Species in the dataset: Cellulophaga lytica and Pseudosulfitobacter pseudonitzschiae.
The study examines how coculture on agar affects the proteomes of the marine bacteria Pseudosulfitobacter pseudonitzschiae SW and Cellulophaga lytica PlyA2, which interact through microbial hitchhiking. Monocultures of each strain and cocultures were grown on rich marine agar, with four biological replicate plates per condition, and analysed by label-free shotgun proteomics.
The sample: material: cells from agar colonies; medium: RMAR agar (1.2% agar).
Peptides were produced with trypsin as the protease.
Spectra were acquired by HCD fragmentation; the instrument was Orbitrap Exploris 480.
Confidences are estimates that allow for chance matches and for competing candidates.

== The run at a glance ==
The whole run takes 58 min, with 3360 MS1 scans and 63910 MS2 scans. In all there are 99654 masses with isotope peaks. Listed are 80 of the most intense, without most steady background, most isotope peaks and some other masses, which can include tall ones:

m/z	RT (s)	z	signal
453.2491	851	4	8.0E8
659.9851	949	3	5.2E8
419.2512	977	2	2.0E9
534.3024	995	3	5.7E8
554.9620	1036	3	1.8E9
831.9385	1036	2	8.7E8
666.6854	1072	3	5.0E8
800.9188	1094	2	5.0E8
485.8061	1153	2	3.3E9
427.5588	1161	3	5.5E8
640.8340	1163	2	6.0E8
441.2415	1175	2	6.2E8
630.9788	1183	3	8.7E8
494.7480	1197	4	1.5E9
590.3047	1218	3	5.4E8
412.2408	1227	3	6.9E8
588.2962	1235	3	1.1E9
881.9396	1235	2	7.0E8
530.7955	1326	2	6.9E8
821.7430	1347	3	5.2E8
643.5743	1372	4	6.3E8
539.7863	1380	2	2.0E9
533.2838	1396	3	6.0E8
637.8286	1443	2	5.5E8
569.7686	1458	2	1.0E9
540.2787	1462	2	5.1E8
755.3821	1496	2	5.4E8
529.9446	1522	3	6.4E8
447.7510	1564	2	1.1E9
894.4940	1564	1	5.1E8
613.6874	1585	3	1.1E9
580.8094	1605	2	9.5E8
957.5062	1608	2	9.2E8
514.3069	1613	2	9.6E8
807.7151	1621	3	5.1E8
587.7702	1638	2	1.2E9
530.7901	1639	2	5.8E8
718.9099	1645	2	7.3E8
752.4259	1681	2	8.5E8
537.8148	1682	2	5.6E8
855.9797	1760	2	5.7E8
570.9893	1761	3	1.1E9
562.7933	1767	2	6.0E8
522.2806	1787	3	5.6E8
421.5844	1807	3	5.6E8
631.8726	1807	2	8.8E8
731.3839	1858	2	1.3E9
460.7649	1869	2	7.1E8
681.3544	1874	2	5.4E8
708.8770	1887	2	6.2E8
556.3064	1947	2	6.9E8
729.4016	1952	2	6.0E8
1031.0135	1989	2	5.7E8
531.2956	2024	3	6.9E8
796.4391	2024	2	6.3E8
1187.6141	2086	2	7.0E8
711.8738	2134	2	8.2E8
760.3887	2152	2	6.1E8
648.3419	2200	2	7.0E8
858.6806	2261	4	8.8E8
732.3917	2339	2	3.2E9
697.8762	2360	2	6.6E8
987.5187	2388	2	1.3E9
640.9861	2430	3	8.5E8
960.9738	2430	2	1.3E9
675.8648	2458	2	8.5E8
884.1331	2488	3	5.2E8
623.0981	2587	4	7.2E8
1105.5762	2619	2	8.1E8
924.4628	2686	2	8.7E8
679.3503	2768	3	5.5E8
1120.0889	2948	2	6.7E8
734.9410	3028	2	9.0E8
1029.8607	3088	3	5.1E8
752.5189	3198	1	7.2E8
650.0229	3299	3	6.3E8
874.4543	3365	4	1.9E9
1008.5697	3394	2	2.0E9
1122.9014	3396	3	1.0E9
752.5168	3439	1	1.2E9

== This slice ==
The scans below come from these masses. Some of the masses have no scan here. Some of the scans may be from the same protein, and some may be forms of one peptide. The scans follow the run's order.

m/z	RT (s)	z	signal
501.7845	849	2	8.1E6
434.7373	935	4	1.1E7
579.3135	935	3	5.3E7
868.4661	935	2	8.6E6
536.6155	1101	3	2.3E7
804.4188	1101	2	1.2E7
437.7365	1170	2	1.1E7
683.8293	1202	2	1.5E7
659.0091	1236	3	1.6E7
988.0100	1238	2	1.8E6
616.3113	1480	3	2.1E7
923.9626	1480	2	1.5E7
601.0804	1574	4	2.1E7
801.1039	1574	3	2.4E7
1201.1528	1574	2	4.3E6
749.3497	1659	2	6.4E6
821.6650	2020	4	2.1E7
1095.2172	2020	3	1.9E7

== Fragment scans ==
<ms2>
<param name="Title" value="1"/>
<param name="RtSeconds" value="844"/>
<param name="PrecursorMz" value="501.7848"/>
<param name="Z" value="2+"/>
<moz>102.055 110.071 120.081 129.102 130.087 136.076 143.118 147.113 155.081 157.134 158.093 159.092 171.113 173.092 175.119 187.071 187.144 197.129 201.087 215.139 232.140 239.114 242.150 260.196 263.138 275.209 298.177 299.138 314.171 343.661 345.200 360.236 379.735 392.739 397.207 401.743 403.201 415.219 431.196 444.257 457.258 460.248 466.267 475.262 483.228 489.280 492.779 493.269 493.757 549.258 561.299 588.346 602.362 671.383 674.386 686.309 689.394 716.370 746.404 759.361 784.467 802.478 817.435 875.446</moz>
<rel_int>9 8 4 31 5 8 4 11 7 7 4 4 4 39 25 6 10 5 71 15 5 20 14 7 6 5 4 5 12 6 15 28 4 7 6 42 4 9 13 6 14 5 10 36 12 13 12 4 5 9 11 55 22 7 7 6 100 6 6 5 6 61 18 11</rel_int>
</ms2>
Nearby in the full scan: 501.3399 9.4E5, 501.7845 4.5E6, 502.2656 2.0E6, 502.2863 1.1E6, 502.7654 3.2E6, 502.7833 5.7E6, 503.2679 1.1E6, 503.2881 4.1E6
Likeliest peptide: AELTLDGRK
Confidence: high
Source protein: Gliding motility-associated protein GldM (Celly_0757, F0RCB2)
Peak assignments:
immonium E: 102.055
y1-H2O: 129.102
y1-NH3: 130.087
y1: 147.113
a2: 173.092
LT-CO internal: 187.144
LT-H2O internal: 197.129
b2: 201.087
LT internal: 215.139
b3: 314.171
y6++: 345.200
y3: 360.236
y7-H2O++: 392.739
b4-H2O: 397.207
y7++: 401.743
b4: 415.219
y8++: 466.267
y4: 475.262
precursor-H2O++: 492.779
precursor-NH3++: 493.269
y5: 588.346
y6-H2O: 671.383
y6: 689.394
y7-H2O: 784.467
y7: 802.478

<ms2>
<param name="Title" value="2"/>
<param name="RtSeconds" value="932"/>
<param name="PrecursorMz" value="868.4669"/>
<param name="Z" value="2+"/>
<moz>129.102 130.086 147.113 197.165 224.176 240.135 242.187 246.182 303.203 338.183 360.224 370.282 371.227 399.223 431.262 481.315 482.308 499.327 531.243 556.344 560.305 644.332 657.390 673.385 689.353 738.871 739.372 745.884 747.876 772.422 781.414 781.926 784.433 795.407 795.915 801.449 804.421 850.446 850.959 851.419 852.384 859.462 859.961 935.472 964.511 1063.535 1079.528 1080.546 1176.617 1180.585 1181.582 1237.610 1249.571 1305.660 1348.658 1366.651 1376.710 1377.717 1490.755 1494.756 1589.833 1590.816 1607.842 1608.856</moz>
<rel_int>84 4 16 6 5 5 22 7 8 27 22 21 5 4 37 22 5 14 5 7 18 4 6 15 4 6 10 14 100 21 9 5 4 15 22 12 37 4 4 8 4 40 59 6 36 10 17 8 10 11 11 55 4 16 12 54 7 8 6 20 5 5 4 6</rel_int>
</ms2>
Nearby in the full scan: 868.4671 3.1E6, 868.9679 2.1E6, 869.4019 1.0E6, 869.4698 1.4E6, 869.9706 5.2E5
Likeliest peptide: KLKEGTDYQLEAGGVK
Confidence: high
Source protein: Gliding motility-associated protein GldM (Celly_0757, F0RCB2)
Peak assignments:
y1-H2O: 129.102
y1-NH3: 130.086
y1: 147.113
b2-H2O: 224.176
b2: 242.187
y2: 246.182
y3: 303.203
y4: 360.224
b3: 370.282
LKE internal: 371.227
y5: 431.262
b4-H2O: 481.315
b4: 499.327
b5: 556.344
y6: 560.305
b11-H2O++: 644.332
b6: 657.390
y7: 673.385
y14-H2O++: 738.871
y14-NH3++: 739.372
b14++: 745.884
y14++: 747.876
b7: 772.422
b15++: 795.407
y15-NH3++: 795.915
y8: 801.449
y15++: 804.421
precursor-H2O++: 859.462
precursor-NH3++: 859.961
y9: 964.511
b9: 1063.535
y10: 1079.528
b10: 1176.617
y11: 1180.585
y11 isotope: 1181.582
y12: 1237.610
b11: 1305.660
y13: 1366.651
b12: 1376.710
b12 isotope: 1377.717
b14: 1490.755
y14: 1494.756
b15: 1589.833
y15-NH3: 1590.816
y15: 1607.842
y15 isotope: 1608.856

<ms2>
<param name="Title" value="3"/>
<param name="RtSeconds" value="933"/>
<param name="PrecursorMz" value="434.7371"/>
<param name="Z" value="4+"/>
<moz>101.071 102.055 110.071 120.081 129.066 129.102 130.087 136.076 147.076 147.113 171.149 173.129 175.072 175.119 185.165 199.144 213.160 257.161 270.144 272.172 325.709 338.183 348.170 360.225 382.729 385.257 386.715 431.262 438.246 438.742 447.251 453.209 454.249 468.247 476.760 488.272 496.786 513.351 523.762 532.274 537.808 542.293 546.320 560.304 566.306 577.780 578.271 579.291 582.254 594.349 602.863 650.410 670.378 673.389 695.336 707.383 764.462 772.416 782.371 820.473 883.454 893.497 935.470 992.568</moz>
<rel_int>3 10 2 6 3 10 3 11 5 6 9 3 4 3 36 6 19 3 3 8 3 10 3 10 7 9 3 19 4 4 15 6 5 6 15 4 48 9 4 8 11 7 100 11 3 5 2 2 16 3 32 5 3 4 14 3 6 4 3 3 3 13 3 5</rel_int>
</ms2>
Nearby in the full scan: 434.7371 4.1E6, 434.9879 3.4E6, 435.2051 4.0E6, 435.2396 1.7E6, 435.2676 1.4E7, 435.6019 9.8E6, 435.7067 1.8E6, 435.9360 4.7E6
Same neutral mass as scan 2, at another charge and at about the same time. The peaks in common include scan 2's b7, y1, y4, y5, y6 and y7.
Likeliest peptide: KLKEGTDYQLEAGGVK
Confidence: fairly high
Source protein: Gliding motility-associated protein GldM (Celly_0757, F0RCB2)
Peak assignments:
immonium Q: 101.071
immonium E: 102.055
y1-H2O: 129.102
y1-NH3: 130.087
immonium Y: 136.076
y1: 147.113
y4: 360.225
b7++: 386.715
y5: 431.262
b8++: 468.247
b9-NH3++: 523.762
b9++: 532.274
y6-H2O: 542.293
y6: 560.304
y7: 673.389
b7: 772.416
Probably co-isolated: VLVVENHKLPR [z=3] - y1 175.119, b2 213.160, y2 272.172, y3 385.257, y4 513.351, y5 650.410, y7 893.497, y8 992.568

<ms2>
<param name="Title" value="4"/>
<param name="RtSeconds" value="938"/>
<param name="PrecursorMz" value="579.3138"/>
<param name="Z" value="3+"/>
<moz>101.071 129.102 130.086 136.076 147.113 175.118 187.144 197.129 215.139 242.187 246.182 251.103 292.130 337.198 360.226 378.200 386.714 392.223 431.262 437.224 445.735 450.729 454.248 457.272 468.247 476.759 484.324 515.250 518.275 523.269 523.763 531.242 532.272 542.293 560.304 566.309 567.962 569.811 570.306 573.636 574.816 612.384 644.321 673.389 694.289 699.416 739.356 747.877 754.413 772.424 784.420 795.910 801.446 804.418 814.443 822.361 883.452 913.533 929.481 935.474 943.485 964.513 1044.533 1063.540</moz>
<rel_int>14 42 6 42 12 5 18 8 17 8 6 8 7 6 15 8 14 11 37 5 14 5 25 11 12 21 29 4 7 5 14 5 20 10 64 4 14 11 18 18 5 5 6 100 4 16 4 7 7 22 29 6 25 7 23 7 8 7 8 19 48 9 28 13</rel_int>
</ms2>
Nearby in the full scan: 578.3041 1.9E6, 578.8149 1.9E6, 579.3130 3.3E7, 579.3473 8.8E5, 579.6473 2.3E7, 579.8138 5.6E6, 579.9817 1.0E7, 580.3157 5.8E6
Same neutral mass as scan 3, at another charge and at about the same time. The peaks in common include scan 3's b7++, b8++, b9++, y1, y4, y5, y6 and y7.
Likeliest peptide: KLKEGTDYQLEAGGVK
Confidence: high
Source protein: Gliding motility-associated protein GldM (Celly_0757, F0RCB2)
Peak assignments:
immonium Q: 101.071
y1-H2O: 129.102
y1-NH3: 130.086
immonium Y: 136.076
y1: 147.113
b2: 242.187
y2: 246.182
YQ internal: 292.130
y7++: 337.198
y4: 360.226
b7-NH3++: 378.200
b7++: 386.714
y8-H2O++: 392.223
y5: 431.262
b8++: 468.247
b9-H2O++: 523.269
b9-NH3++: 523.763
b9++: 532.272
y6-H2O: 542.293
y6: 560.304
precursor-NH3+++: 573.636
y7: 673.389
y14-NH3++: 739.356
y14++: 747.877
b7-H2O: 754.413
b7: 772.424
y8-NH3: 784.420
y15-NH3++: 795.910
y8: 801.446
y15++: 804.418
y9: 964.513
b9: 1063.540
Probably co-isolated: ITEDSQPIVR [z=2] - y1 175.118, b2 215.139, y4 484.324, y5 612.384, y6 699.416, y7 814.443, y8 943.485, y9 1044.533

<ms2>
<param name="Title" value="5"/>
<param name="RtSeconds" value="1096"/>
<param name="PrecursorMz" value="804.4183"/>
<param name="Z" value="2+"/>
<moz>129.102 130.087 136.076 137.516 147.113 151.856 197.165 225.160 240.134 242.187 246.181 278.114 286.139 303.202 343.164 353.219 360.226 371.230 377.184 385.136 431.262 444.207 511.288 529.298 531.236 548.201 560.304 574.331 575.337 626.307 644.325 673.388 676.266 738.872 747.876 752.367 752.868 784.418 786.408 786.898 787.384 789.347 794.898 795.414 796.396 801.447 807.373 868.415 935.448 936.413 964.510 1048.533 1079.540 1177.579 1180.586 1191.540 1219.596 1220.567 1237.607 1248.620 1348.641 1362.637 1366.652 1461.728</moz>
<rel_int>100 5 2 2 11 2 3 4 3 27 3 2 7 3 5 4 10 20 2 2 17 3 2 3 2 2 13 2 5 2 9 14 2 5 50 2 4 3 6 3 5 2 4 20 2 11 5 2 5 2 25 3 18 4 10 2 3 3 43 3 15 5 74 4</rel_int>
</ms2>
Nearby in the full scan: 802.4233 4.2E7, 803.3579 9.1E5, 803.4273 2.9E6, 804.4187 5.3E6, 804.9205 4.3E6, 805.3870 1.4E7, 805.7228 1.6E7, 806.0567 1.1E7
Against scan 2, the neutral mass is about 128.10 Da lighter. Shared peaks include that scan's y7, y8, y9, y10, y11, y12, y13 and y14++. Moved by the same mass: that scan's b3 to 242.187 (b2 here), b4 to 371.230 (b3 here), b6 to 529.298 (b5 here), b7 to 644.325 (b6 here), b9 to 935.448 (b8 here).
Likeliest peptide: LKEGTDYQLEAGGVK
Confidence: high
Source protein: Gliding motility-associated protein GldM (Celly_0757, F0RCB2)
Peak assignments:
y1-H2O: 129.102
y1-NH3: 130.087
immonium Y: 136.076
y1: 147.113
b2-NH3: 225.160
b2: 242.187
y2: 246.181
y3: 303.202
b3-H2O: 353.219
y4: 360.226
b3: 371.230
y5: 431.262
b5-H2O: 511.288
b5: 529.298
y6: 560.304
b6: 644.325
y7: 673.388
y14-H2O++: 738.872
y14++: 747.876
y8-NH3: 784.418
precursor-H2O++: 795.414
y8: 801.447
b8: 935.448
y9: 964.510
b9: 1048.533
y10: 1079.540
b10: 1177.579
y11: 1180.586
y12-H2O: 1219.596
y12: 1237.607
b11: 1248.620
y13-H2O: 1348.641
y13: 1366.652
b14: 1461.728

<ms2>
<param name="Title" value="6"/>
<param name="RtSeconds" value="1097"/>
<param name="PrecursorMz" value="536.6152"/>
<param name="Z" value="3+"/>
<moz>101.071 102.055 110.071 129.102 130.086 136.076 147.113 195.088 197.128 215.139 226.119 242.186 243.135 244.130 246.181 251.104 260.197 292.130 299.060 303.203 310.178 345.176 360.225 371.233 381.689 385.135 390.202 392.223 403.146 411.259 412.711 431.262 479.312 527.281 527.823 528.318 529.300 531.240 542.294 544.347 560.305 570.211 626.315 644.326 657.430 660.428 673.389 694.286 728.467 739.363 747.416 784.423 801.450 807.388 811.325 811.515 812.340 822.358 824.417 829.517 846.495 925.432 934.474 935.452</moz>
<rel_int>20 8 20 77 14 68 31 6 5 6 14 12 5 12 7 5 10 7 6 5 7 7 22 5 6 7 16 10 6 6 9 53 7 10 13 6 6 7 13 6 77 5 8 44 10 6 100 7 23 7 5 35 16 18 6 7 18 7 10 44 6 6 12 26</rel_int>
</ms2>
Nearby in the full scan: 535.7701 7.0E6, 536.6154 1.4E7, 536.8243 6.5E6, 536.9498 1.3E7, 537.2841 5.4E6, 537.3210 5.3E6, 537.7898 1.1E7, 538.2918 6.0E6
The same neutral mass as scan 5, in a different charge state and at about the same time. Recurring here: that scan's y1, y2, y3, y4, y5, y6, y7 and y8.
Likeliest peptide: LKEGTDYQLEAGGVK
Confidence: high
Source protein: Gliding motility-associated protein GldM (Celly_0757, F0RCB2)
Peak assignments:
immonium Q: 101.071
immonium E: 102.055
y1-H2O: 129.102
y1-NH3: 130.086
immonium Y: 136.076
y1: 147.113
LE-CO internal: 215.139
b2: 242.186
LE internal: 243.135
y2: 246.181
YQ internal: 292.130
y3: 303.203
y4: 360.225
b3: 371.233
y8-H2O++: 392.223
EGTD internal: 403.146
y5: 431.262
b5: 529.300
y6-H2O: 542.294
y6: 560.305
b6-H2O: 626.315
b6: 644.326
y7: 673.389
y14-NH3++: 739.363
y8-NH3: 784.423
y8: 801.450
b7: 807.388
b8: 935.452
Probably co-isolated: DKTALINAVK [z=2] - b2 244.130, b3 345.176, y5 544.347, y6 657.430, y7 728.467, y8 829.517

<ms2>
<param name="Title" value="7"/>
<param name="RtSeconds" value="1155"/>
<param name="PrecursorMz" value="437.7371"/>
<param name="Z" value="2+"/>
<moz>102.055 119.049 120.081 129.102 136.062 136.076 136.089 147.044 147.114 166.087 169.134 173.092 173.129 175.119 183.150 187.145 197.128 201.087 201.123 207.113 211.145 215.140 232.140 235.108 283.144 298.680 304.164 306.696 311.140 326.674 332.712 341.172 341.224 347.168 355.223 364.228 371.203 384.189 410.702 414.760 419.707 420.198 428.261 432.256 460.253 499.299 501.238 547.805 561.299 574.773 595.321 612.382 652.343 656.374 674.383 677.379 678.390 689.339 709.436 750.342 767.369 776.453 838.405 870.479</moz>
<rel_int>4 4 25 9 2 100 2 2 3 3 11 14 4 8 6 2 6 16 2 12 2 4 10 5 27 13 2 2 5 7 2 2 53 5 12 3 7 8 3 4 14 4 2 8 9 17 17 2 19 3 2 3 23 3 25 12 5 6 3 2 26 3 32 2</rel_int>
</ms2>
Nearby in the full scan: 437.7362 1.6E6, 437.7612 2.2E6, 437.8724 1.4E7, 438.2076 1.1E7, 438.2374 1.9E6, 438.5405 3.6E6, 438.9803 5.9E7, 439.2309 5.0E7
Compared with scan 1, this peptide measures about 128.10 Da lighter. Recurring here: that scan's b2. Moved by the same mass: scan 1's y3 to 232.140 (y2 here), y4 to 347.168 (y3 here), y5 to 460.253 (y4 here), y6 to 561.299 (y5 here), y7 to 674.383 (y6 here).
Likeliest peptide: AELTLDGR
Confidence: high
Source protein: Gliding motility-associated protein GldM (Celly_0757, F0RCB2)
Peak assignments:
immonium E: 102.055
a2: 173.092
y1: 175.119
b2: 201.087
y2: 232.140
y3: 347.168
y4: 460.253
y5: 561.299
y6-H2O: 656.374
y6: 674.383
Probably co-isolated: YFYADGYKER [z=3] - y2 304.164, b2 311.140, y3 432.256, y4 595.321, y5 652.343, y6 767.369, y7 838.405

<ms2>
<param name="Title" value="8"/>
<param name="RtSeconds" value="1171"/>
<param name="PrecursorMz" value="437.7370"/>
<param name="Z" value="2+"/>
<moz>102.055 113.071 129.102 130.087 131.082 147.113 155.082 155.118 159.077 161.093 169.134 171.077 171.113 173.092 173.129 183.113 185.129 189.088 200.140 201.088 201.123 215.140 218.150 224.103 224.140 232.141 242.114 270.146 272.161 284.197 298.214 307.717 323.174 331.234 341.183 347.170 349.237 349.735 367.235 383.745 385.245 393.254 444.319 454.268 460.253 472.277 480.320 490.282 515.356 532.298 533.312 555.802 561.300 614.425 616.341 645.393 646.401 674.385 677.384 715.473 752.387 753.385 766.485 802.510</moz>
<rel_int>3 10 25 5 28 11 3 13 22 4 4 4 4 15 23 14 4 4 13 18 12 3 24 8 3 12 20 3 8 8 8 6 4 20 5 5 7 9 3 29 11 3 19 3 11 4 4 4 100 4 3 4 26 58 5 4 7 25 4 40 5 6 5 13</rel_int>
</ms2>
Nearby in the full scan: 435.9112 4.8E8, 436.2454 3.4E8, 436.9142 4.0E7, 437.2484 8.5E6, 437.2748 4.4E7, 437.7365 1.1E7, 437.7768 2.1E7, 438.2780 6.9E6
Same precursor as scan 7 and at about the same time. Shared peaks include scan 7's b2, y2, y3, y4, y5 and y6.
Likeliest peptide: AELTLDGR
Confidence: fairly high
Source protein: Gliding motility-associated protein GldM (Celly_0757, F0RCB2)
Peak assignments:
immonium E: 102.055
a2: 173.092
b2: 201.088
y2: 232.141
y3: 347.170
y4: 460.253
y5: 561.300
y6: 674.385
Probably co-isolated: ASTVALIAK [z=2] - y1 147.113, b2 159.077, y2 218.150, y3 331.234, y4 444.319, y5 515.356, y6 614.425, y7 715.473, y8 802.510

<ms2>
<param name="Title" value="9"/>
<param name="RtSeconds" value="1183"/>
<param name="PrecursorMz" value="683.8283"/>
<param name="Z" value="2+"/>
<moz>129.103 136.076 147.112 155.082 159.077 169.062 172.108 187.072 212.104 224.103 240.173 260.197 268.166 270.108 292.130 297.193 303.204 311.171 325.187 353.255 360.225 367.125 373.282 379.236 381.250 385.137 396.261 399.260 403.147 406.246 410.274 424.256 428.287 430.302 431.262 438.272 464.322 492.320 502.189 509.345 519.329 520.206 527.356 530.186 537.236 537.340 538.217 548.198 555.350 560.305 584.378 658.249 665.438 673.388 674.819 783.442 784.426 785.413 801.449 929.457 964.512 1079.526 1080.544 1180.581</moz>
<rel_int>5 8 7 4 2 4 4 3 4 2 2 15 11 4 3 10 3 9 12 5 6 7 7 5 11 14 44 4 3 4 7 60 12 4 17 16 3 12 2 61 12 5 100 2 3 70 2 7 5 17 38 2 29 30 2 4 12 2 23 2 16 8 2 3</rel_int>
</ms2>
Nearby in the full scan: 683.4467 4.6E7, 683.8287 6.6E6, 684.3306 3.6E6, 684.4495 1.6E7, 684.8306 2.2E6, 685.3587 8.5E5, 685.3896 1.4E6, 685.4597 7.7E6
Compared with scan 5, this peptide measures about 241.18 Da lighter. Shared peaks include scan 5's y3, y4, y5, y6, y7, y8, y9 and y11. Shifted by that mass: scan 5's b6 to 403.147 (b4 here).
Likeliest peptide: EGTDYQLEAGGVK
Confidence: high
Source protein: Gliding motility-associated protein GldM (Celly_0757, F0RCB2)
Peak assignments:
y1-H2O: 129.103
immonium Y: 136.076
y1: 147.112
a2: 159.077
b2-H2O: 169.062
b2: 187.072
b3-H2O: 270.108
y3: 303.204
y4: 360.225
b4-H2O: 385.137
b4: 403.147
y5: 431.262
b5-H2O: 548.198
y6: 560.305
y7: 673.388
precursor-H2O++: 674.819
y8-H2O: 783.442
y8-NH3: 784.426
y8: 801.449
y9: 964.512
y11: 1180.581

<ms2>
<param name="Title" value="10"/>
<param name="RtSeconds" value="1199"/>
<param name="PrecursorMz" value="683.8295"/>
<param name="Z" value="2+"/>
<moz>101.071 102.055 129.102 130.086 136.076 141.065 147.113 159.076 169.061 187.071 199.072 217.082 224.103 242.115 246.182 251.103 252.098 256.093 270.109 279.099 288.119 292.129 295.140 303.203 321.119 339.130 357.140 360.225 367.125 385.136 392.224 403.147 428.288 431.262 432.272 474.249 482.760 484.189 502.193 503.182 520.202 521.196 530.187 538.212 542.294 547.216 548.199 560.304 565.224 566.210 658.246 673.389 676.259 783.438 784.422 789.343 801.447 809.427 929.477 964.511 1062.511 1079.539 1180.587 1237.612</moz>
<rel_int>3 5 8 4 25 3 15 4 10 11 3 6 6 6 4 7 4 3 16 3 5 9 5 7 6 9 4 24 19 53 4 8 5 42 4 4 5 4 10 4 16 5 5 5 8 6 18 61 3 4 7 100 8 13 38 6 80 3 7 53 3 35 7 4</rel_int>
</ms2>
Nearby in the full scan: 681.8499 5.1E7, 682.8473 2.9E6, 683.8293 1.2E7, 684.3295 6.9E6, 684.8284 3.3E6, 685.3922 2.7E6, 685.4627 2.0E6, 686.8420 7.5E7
The same precursor as scan 9 and at about the same time. The peaks in common include scan 9's y3, y4, y5, y6, y7, y8, y9 and y11.
Likeliest peptide: EGTDYQLEAGGVK
Confidence: high
Source protein: Gliding motility-associated protein GldM (Celly_0757, F0RCB2)
Peak assignments:
immonium Q: 101.071
a1: 102.055
y1-H2O: 129.102
y1-NH3: 130.086
immonium Y: 136.076
y1: 147.113
a2: 159.076
b2-H2O: 169.061
b2: 187.071
TD-H2O internal: 199.072
TD internal: 217.082
y2: 246.182
DY-CO internal: 251.103
b3-H2O: 270.109
DY internal: 279.099
b3: 288.119
YQ internal: 292.129
y3: 303.203
y4: 360.225
b4-H2O: 385.136
y8-H2O++: 392.224
b4: 403.147
y5: 431.262
y9-NH3++: 474.249
y9++: 482.760
a5: 538.212
y6-H2O: 542.294
b5-H2O: 548.199
y6: 560.304
b5: 566.210
y7: 673.389
b6-H2O: 676.259
y8-H2O: 783.438
y8-NH3: 784.422
b7-H2O: 789.343
y8: 801.447
y9: 964.511
y10-NH3: 1062.511
y10: 1079.539
y11: 1180.587
y12: 1237.612

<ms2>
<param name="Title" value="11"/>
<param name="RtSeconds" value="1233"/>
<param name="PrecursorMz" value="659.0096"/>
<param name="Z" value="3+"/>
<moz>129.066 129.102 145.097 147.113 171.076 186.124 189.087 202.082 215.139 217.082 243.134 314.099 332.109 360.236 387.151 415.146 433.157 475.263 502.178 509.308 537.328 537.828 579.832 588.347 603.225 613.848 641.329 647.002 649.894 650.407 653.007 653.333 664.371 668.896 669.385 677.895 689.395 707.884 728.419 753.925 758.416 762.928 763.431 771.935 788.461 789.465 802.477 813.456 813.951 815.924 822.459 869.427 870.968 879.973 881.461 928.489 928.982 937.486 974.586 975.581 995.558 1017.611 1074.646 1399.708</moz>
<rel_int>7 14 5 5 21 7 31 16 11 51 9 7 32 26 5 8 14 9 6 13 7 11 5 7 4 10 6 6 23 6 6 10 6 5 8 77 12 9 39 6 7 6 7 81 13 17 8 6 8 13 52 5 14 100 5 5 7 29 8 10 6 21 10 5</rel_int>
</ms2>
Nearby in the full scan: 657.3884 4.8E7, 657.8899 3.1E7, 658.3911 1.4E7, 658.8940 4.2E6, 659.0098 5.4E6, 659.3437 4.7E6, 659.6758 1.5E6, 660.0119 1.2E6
Relative to scan 1, this peptide measures about 972.45 Da heavier. Shared peaks include that scan's y1, y3, y4, y5, y6 and y7.
Likeliest peptide: TDDTSTPVRAELTLDGRK
Confidence: high
Source protein: Gliding motility-associated protein GldM (Celly_0757, F0RCB2)
Peak assignments:
y1-H2O: 129.102
y1: 147.113
a2: 189.087
LT internal: 215.139
b2: 217.082
EL internal: 243.134
b3-H2O: 314.099
b3: 332.109
y3: 360.236
b4-H2O: 415.146
b4: 433.157
y4: 475.263
b5-H2O: 502.178
y10++: 579.832
y5: 588.347
b6-H2O: 603.225
precursor-H2O+++: 653.007
precursor-NH3+++: 653.333
y12-H2O++: 668.896
y12-NH3++: 669.385
y12++: 677.895
y6: 689.395
y13++: 728.419
y14-H2O++: 762.928
y14-H2O++ isotope: 763.431
y14++: 771.935
y7: 802.477
y15-H2O++: 813.456
y15-NH3++: 813.951
y15++: 822.459
y16-H2O++: 870.968
y16++: 879.973
y17-H2O++: 928.489
y17++: 937.486

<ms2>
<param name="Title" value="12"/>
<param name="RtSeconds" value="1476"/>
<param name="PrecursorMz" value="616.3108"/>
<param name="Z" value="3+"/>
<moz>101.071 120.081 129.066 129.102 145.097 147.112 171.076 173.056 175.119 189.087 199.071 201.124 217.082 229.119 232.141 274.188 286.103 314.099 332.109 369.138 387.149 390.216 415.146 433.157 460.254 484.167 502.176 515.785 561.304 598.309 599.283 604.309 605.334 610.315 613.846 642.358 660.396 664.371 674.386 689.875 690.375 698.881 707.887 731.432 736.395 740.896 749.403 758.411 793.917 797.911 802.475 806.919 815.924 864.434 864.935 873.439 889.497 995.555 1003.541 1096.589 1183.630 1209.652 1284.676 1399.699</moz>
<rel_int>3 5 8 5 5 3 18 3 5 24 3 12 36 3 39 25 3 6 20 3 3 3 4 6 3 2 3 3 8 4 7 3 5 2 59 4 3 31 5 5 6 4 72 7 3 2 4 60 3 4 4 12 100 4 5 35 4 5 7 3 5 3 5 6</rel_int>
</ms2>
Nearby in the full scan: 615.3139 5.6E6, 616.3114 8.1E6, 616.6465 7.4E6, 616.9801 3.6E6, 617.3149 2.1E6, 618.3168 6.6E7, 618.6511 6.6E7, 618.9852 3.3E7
Relative to scan 11, this peptide measures about 128.10 Da lighter. The peaks in common include scan 11's b2, b3 and b4. Moved by the same mass, divided by the ion's charge: scan 11's y3 to 232.141 (y2 here), y5 to 460.254 (y4 here), y6 to 561.304 (y5 here), y7 to 674.386 (y6 here), y10++ to 515.785 (y9++ here).
Likeliest peptide: TDDTSTPVRAELTLDGR
Confidence: high
Source protein: Gliding motility-associated protein GldM (Celly_0757, F0RCB2)
Peak assignments:
DG internal: 173.056
y1: 175.119
a2: 189.087
b2-H2O: 199.071
LD-CO internal: 201.124
b2: 217.082
LD internal: 229.119
y2: 232.141
b3-H2O: 314.099
b3: 332.109
b4-H2O: 415.146
b4: 433.157
y4: 460.254
b5-H2O: 502.176
y9++: 515.785
y5: 561.304
y11-NH3++: 605.334
y11++: 613.846
y12++: 664.371
y6: 674.386
y13-H2O++: 698.881
y13++: 707.887
y14-H2O++: 749.403
y14++: 758.411
y15-H2O++: 806.919
y15++: 815.924
y16-H2O++: 864.434
y16-H2O++ isotope: 864.935
y16++: 873.439
y11-NH3: 1209.652

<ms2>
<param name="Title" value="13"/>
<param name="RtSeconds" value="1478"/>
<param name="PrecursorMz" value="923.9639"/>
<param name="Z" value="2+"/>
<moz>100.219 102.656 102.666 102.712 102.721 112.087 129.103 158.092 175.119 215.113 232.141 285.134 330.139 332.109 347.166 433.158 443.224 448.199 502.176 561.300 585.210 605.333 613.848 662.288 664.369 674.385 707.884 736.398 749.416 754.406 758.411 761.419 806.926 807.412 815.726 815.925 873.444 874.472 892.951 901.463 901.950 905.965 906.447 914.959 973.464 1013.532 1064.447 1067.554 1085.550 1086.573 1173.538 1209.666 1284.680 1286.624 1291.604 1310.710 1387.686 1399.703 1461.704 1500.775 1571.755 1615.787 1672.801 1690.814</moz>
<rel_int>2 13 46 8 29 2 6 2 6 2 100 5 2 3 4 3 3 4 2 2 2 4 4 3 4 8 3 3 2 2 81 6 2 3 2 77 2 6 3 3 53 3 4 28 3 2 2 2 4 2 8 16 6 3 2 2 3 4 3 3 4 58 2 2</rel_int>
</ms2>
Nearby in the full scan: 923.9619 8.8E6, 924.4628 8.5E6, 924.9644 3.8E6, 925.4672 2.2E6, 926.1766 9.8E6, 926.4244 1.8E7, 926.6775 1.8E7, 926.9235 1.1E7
The same neutral mass as scan 12, at another charge and at about the same time. Shared peaks include scan 12's y5, y6, y11++, y12++, y13++, y14++, y15++ and y16++.
Likeliest peptide: TDDTSTPVRAELTLDGR
Confidence: high
Source protein: Gliding motility-associated protein GldM (Celly_0757, F0RCB2)
Peak assignments:
immonium R-NH3: 112.087
y1-NH3: 158.092
y1: 175.119
y2-NH3: 215.113
y2: 232.141
y3-NH3: 330.139
b3: 332.109
y3: 347.166
b4: 433.158
y4-NH3: 443.224
b5-H2O: 502.176
y5: 561.300
y11-NH3++: 605.333
y11++: 613.848
y12++: 664.369
y6: 674.385
y13++: 707.884
y14-H2O++: 749.416
y14++: 758.411
y15-H2O++: 806.926
y15-NH3++: 807.412
y15++: 815.925
y16++: 873.444
y8: 874.472
precursor-H2O++: 914.959
b9: 973.464
y9-NH3: 1013.532
b11: 1173.538
y11-NH3: 1209.666
b12: 1286.624
y12-NH3: 1310.710
b13: 1387.686
b14: 1500.775
b15: 1615.787
b16: 1672.801

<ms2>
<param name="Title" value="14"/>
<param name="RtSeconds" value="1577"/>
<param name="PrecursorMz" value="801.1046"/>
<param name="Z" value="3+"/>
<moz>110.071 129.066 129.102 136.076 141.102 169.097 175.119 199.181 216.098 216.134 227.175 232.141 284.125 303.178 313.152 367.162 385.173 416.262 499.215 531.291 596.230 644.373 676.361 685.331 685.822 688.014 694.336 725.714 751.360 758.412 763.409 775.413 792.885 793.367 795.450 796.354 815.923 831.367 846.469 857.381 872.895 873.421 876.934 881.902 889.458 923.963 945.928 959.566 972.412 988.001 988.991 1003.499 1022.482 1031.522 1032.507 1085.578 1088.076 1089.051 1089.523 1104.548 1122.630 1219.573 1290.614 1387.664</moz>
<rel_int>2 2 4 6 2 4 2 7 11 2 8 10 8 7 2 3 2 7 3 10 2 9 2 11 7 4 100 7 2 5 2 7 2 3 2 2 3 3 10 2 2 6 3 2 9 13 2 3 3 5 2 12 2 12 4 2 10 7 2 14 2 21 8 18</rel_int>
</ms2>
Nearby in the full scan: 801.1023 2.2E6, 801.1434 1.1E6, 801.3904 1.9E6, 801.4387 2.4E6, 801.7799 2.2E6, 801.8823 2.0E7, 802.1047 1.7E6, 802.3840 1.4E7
Relative to scan 13, this peptide measures about 554.38 Da heavier. The peaks in common include scan 13's y1, y2, y14++ and y15++.
Likeliest peptide: IIISKTDDTSTPVRAELTLDGR
Confidence: fairly high
Source protein: Gliding motility-associated protein GldM (Celly_0757, F0RCB2)
Peak assignments:
y1: 175.119
a2: 199.181
b2: 227.175
y2: 232.141
y19+++: 688.014
y20+++: 725.714
y14++: 758.412
y21+++: 763.409
y15++: 815.923
y17++: 923.963
y18++: 988.001
y19++: 1031.522
b20++: 1085.578
y20++: 1088.076

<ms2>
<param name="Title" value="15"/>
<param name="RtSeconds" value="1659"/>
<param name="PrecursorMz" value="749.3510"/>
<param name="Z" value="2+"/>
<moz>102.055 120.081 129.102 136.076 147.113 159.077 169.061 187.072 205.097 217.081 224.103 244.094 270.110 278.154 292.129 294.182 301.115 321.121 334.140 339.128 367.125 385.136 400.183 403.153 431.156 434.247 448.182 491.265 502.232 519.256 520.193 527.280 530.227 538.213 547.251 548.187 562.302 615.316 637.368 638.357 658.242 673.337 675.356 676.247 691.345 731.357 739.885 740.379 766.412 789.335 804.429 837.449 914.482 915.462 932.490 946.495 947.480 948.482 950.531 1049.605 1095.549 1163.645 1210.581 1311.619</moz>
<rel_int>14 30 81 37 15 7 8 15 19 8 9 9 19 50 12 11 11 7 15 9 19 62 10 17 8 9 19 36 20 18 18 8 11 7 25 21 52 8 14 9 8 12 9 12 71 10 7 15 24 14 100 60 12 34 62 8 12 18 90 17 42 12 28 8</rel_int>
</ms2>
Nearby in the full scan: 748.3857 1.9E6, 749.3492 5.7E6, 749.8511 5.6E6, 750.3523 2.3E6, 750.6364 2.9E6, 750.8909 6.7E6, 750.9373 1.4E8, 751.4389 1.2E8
Against scan 10, this peptide measures about 131.04 Da heavier. The peaks in common include scan 10's b2. Moved by the same mass: that scan's y1 to 278.154 (y2 here), y3 to 434.247 (y4 here), y4 to 491.265 (y5 here), y5 to 562.302 (y6 here), y6 to 691.345 (y7 here).
Likeliest peptide: EGTDYQLEAGGVKM
Confidence: high
Source protein: Gliding motility-associated protein GldM (Celly_0757, F0RCB2)
Peak assignments:
a1: 102.055
immonium Y: 136.076
a2: 159.077
b2-H2O: 169.061
b2: 187.072
TD internal: 217.081
b3-H2O: 270.110
y2: 278.154
YQ internal: 292.129
b4-H2O: 385.136
y4: 434.247
y5: 491.265
y6: 562.302
y7-H2O: 673.337
y7: 691.345
b7-H2O: 789.335
y8: 804.429
y9-H2O: 914.482
y9-NH3: 915.462
y9: 932.490
y10: 1095.549
y11: 1210.581
y12: 1311.619

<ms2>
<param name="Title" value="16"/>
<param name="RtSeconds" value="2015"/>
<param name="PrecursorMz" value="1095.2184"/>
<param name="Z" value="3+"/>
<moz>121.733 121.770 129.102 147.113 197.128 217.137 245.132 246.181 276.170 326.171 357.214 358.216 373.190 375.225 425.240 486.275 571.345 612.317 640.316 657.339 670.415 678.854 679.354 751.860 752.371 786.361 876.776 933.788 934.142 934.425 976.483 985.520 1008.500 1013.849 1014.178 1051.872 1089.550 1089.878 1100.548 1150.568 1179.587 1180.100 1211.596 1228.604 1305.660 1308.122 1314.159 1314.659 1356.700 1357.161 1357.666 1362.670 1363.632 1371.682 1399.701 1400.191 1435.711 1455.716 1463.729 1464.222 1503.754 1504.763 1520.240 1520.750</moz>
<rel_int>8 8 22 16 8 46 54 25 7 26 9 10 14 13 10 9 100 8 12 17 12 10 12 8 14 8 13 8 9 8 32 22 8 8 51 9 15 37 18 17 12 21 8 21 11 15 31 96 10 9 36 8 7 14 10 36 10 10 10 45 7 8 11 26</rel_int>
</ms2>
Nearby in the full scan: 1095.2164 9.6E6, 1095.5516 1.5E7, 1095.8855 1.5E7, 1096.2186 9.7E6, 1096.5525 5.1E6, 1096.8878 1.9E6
Likeliest peptide: MLIGAGNPGDHEVAGTLFFKQDGEEVPVEVK
Confidence: high
Source protein: Gliding motility-associated protein GldM (Celly_0757, F0RCB2)
Peak assignments:
y1-H2O: 129.102
y1: 147.113
VP internal: 197.128
a2: 217.137
b2: 245.132
y2: 246.181
FK internal: 276.170
EVP internal: 326.171
y3-H2O: 357.214
b3: 358.216
y3: 375.225
EVPV internal: 425.240
b5: 486.275
y5: 571.345
b7-NH3: 640.316
b7: 657.339
y6: 670.415
y12++: 678.854
y12++ isotope: 679.354
b16-H2O++: 751.860
y9: 985.520
precursor-NH3+++: 1089.550
precursor-NH3+++ isotope: 1089.878
y10: 1100.548
y11: 1228.604
y24++: 1314.159
y12: 1356.700
b26++: 1357.161

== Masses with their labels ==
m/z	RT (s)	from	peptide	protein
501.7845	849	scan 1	AELTLDGRK	Gliding motility-associated protein GldM (F0RCB2)
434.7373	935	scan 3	KLKEGTDYQLEAGGVK	Gliding motility-associated protein GldM (F0RCB2)
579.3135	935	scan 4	KLKEGTDYQLEAGGVK	Gliding motility-associated protein GldM (F0RCB2)
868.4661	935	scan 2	KLKEGTDYQLEAGGVK	Gliding motility-associated protein GldM (F0RCB2)
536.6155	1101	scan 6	LKEGTDYQLEAGGVK	Gliding motility-associated protein GldM (F0RCB2)
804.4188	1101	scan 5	LKEGTDYQLEAGGVK	Gliding motility-associated protein GldM (F0RCB2)
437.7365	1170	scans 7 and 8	AELTLDGR	Gliding motility-associated protein GldM (F0RCB2)
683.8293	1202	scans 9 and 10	EGTDYQLEAGGVK	Gliding motility-associated protein GldM (F0RCB2)
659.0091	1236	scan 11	TDDTSTPVRAELTLDGRK	Gliding motility-associated protein GldM (F0RCB2)
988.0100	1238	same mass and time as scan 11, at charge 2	TDDTSTPVRAELTLDGRK	Gliding motility-associated protein GldM (F0RCB2)
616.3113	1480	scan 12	TDDTSTPVRAELTLDGR	Gliding motility-associated protein GldM (F0RCB2)
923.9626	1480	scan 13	TDDTSTPVRAELTLDGR	Gliding motility-associated protein GldM (F0RCB2)
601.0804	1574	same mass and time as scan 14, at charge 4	IIISKTDDTSTPVRAELTLDGR	Gliding motility-associated protein GldM (F0RCB2)
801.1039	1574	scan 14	IIISKTDDTSTPVRAELTLDGR	Gliding motility-associated protein GldM (F0RCB2)
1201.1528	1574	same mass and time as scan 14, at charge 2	IIISKTDDTSTPVRAELTLDGR	Gliding motility-associated protein GldM (F0RCB2)
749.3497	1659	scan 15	EGTDYQLEAGGVKM	Gliding motility-associated protein GldM (F0RCB2)
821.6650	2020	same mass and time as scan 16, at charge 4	MLIGAGNPGDHEVAGTLFFKQDGEEVPVEVK	Gliding motility-associated protein GldM (F0RCB2)
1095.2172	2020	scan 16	MLIGAGNPGDHEVAGTLFFKQDGEEVPVEVK	Gliding motility-associated protein GldM (F0RCB2)

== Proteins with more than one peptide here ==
- Scans 1, 2, 3, 4, 5, 6, 7, 8, 9, 10, 11, 12, 13, 14, 15 and 16: 10 peptides of Gliding motility-associated protein GldM (Celly_0757, F0RCB2). These scans cover residues 252-320 of its 519 residues.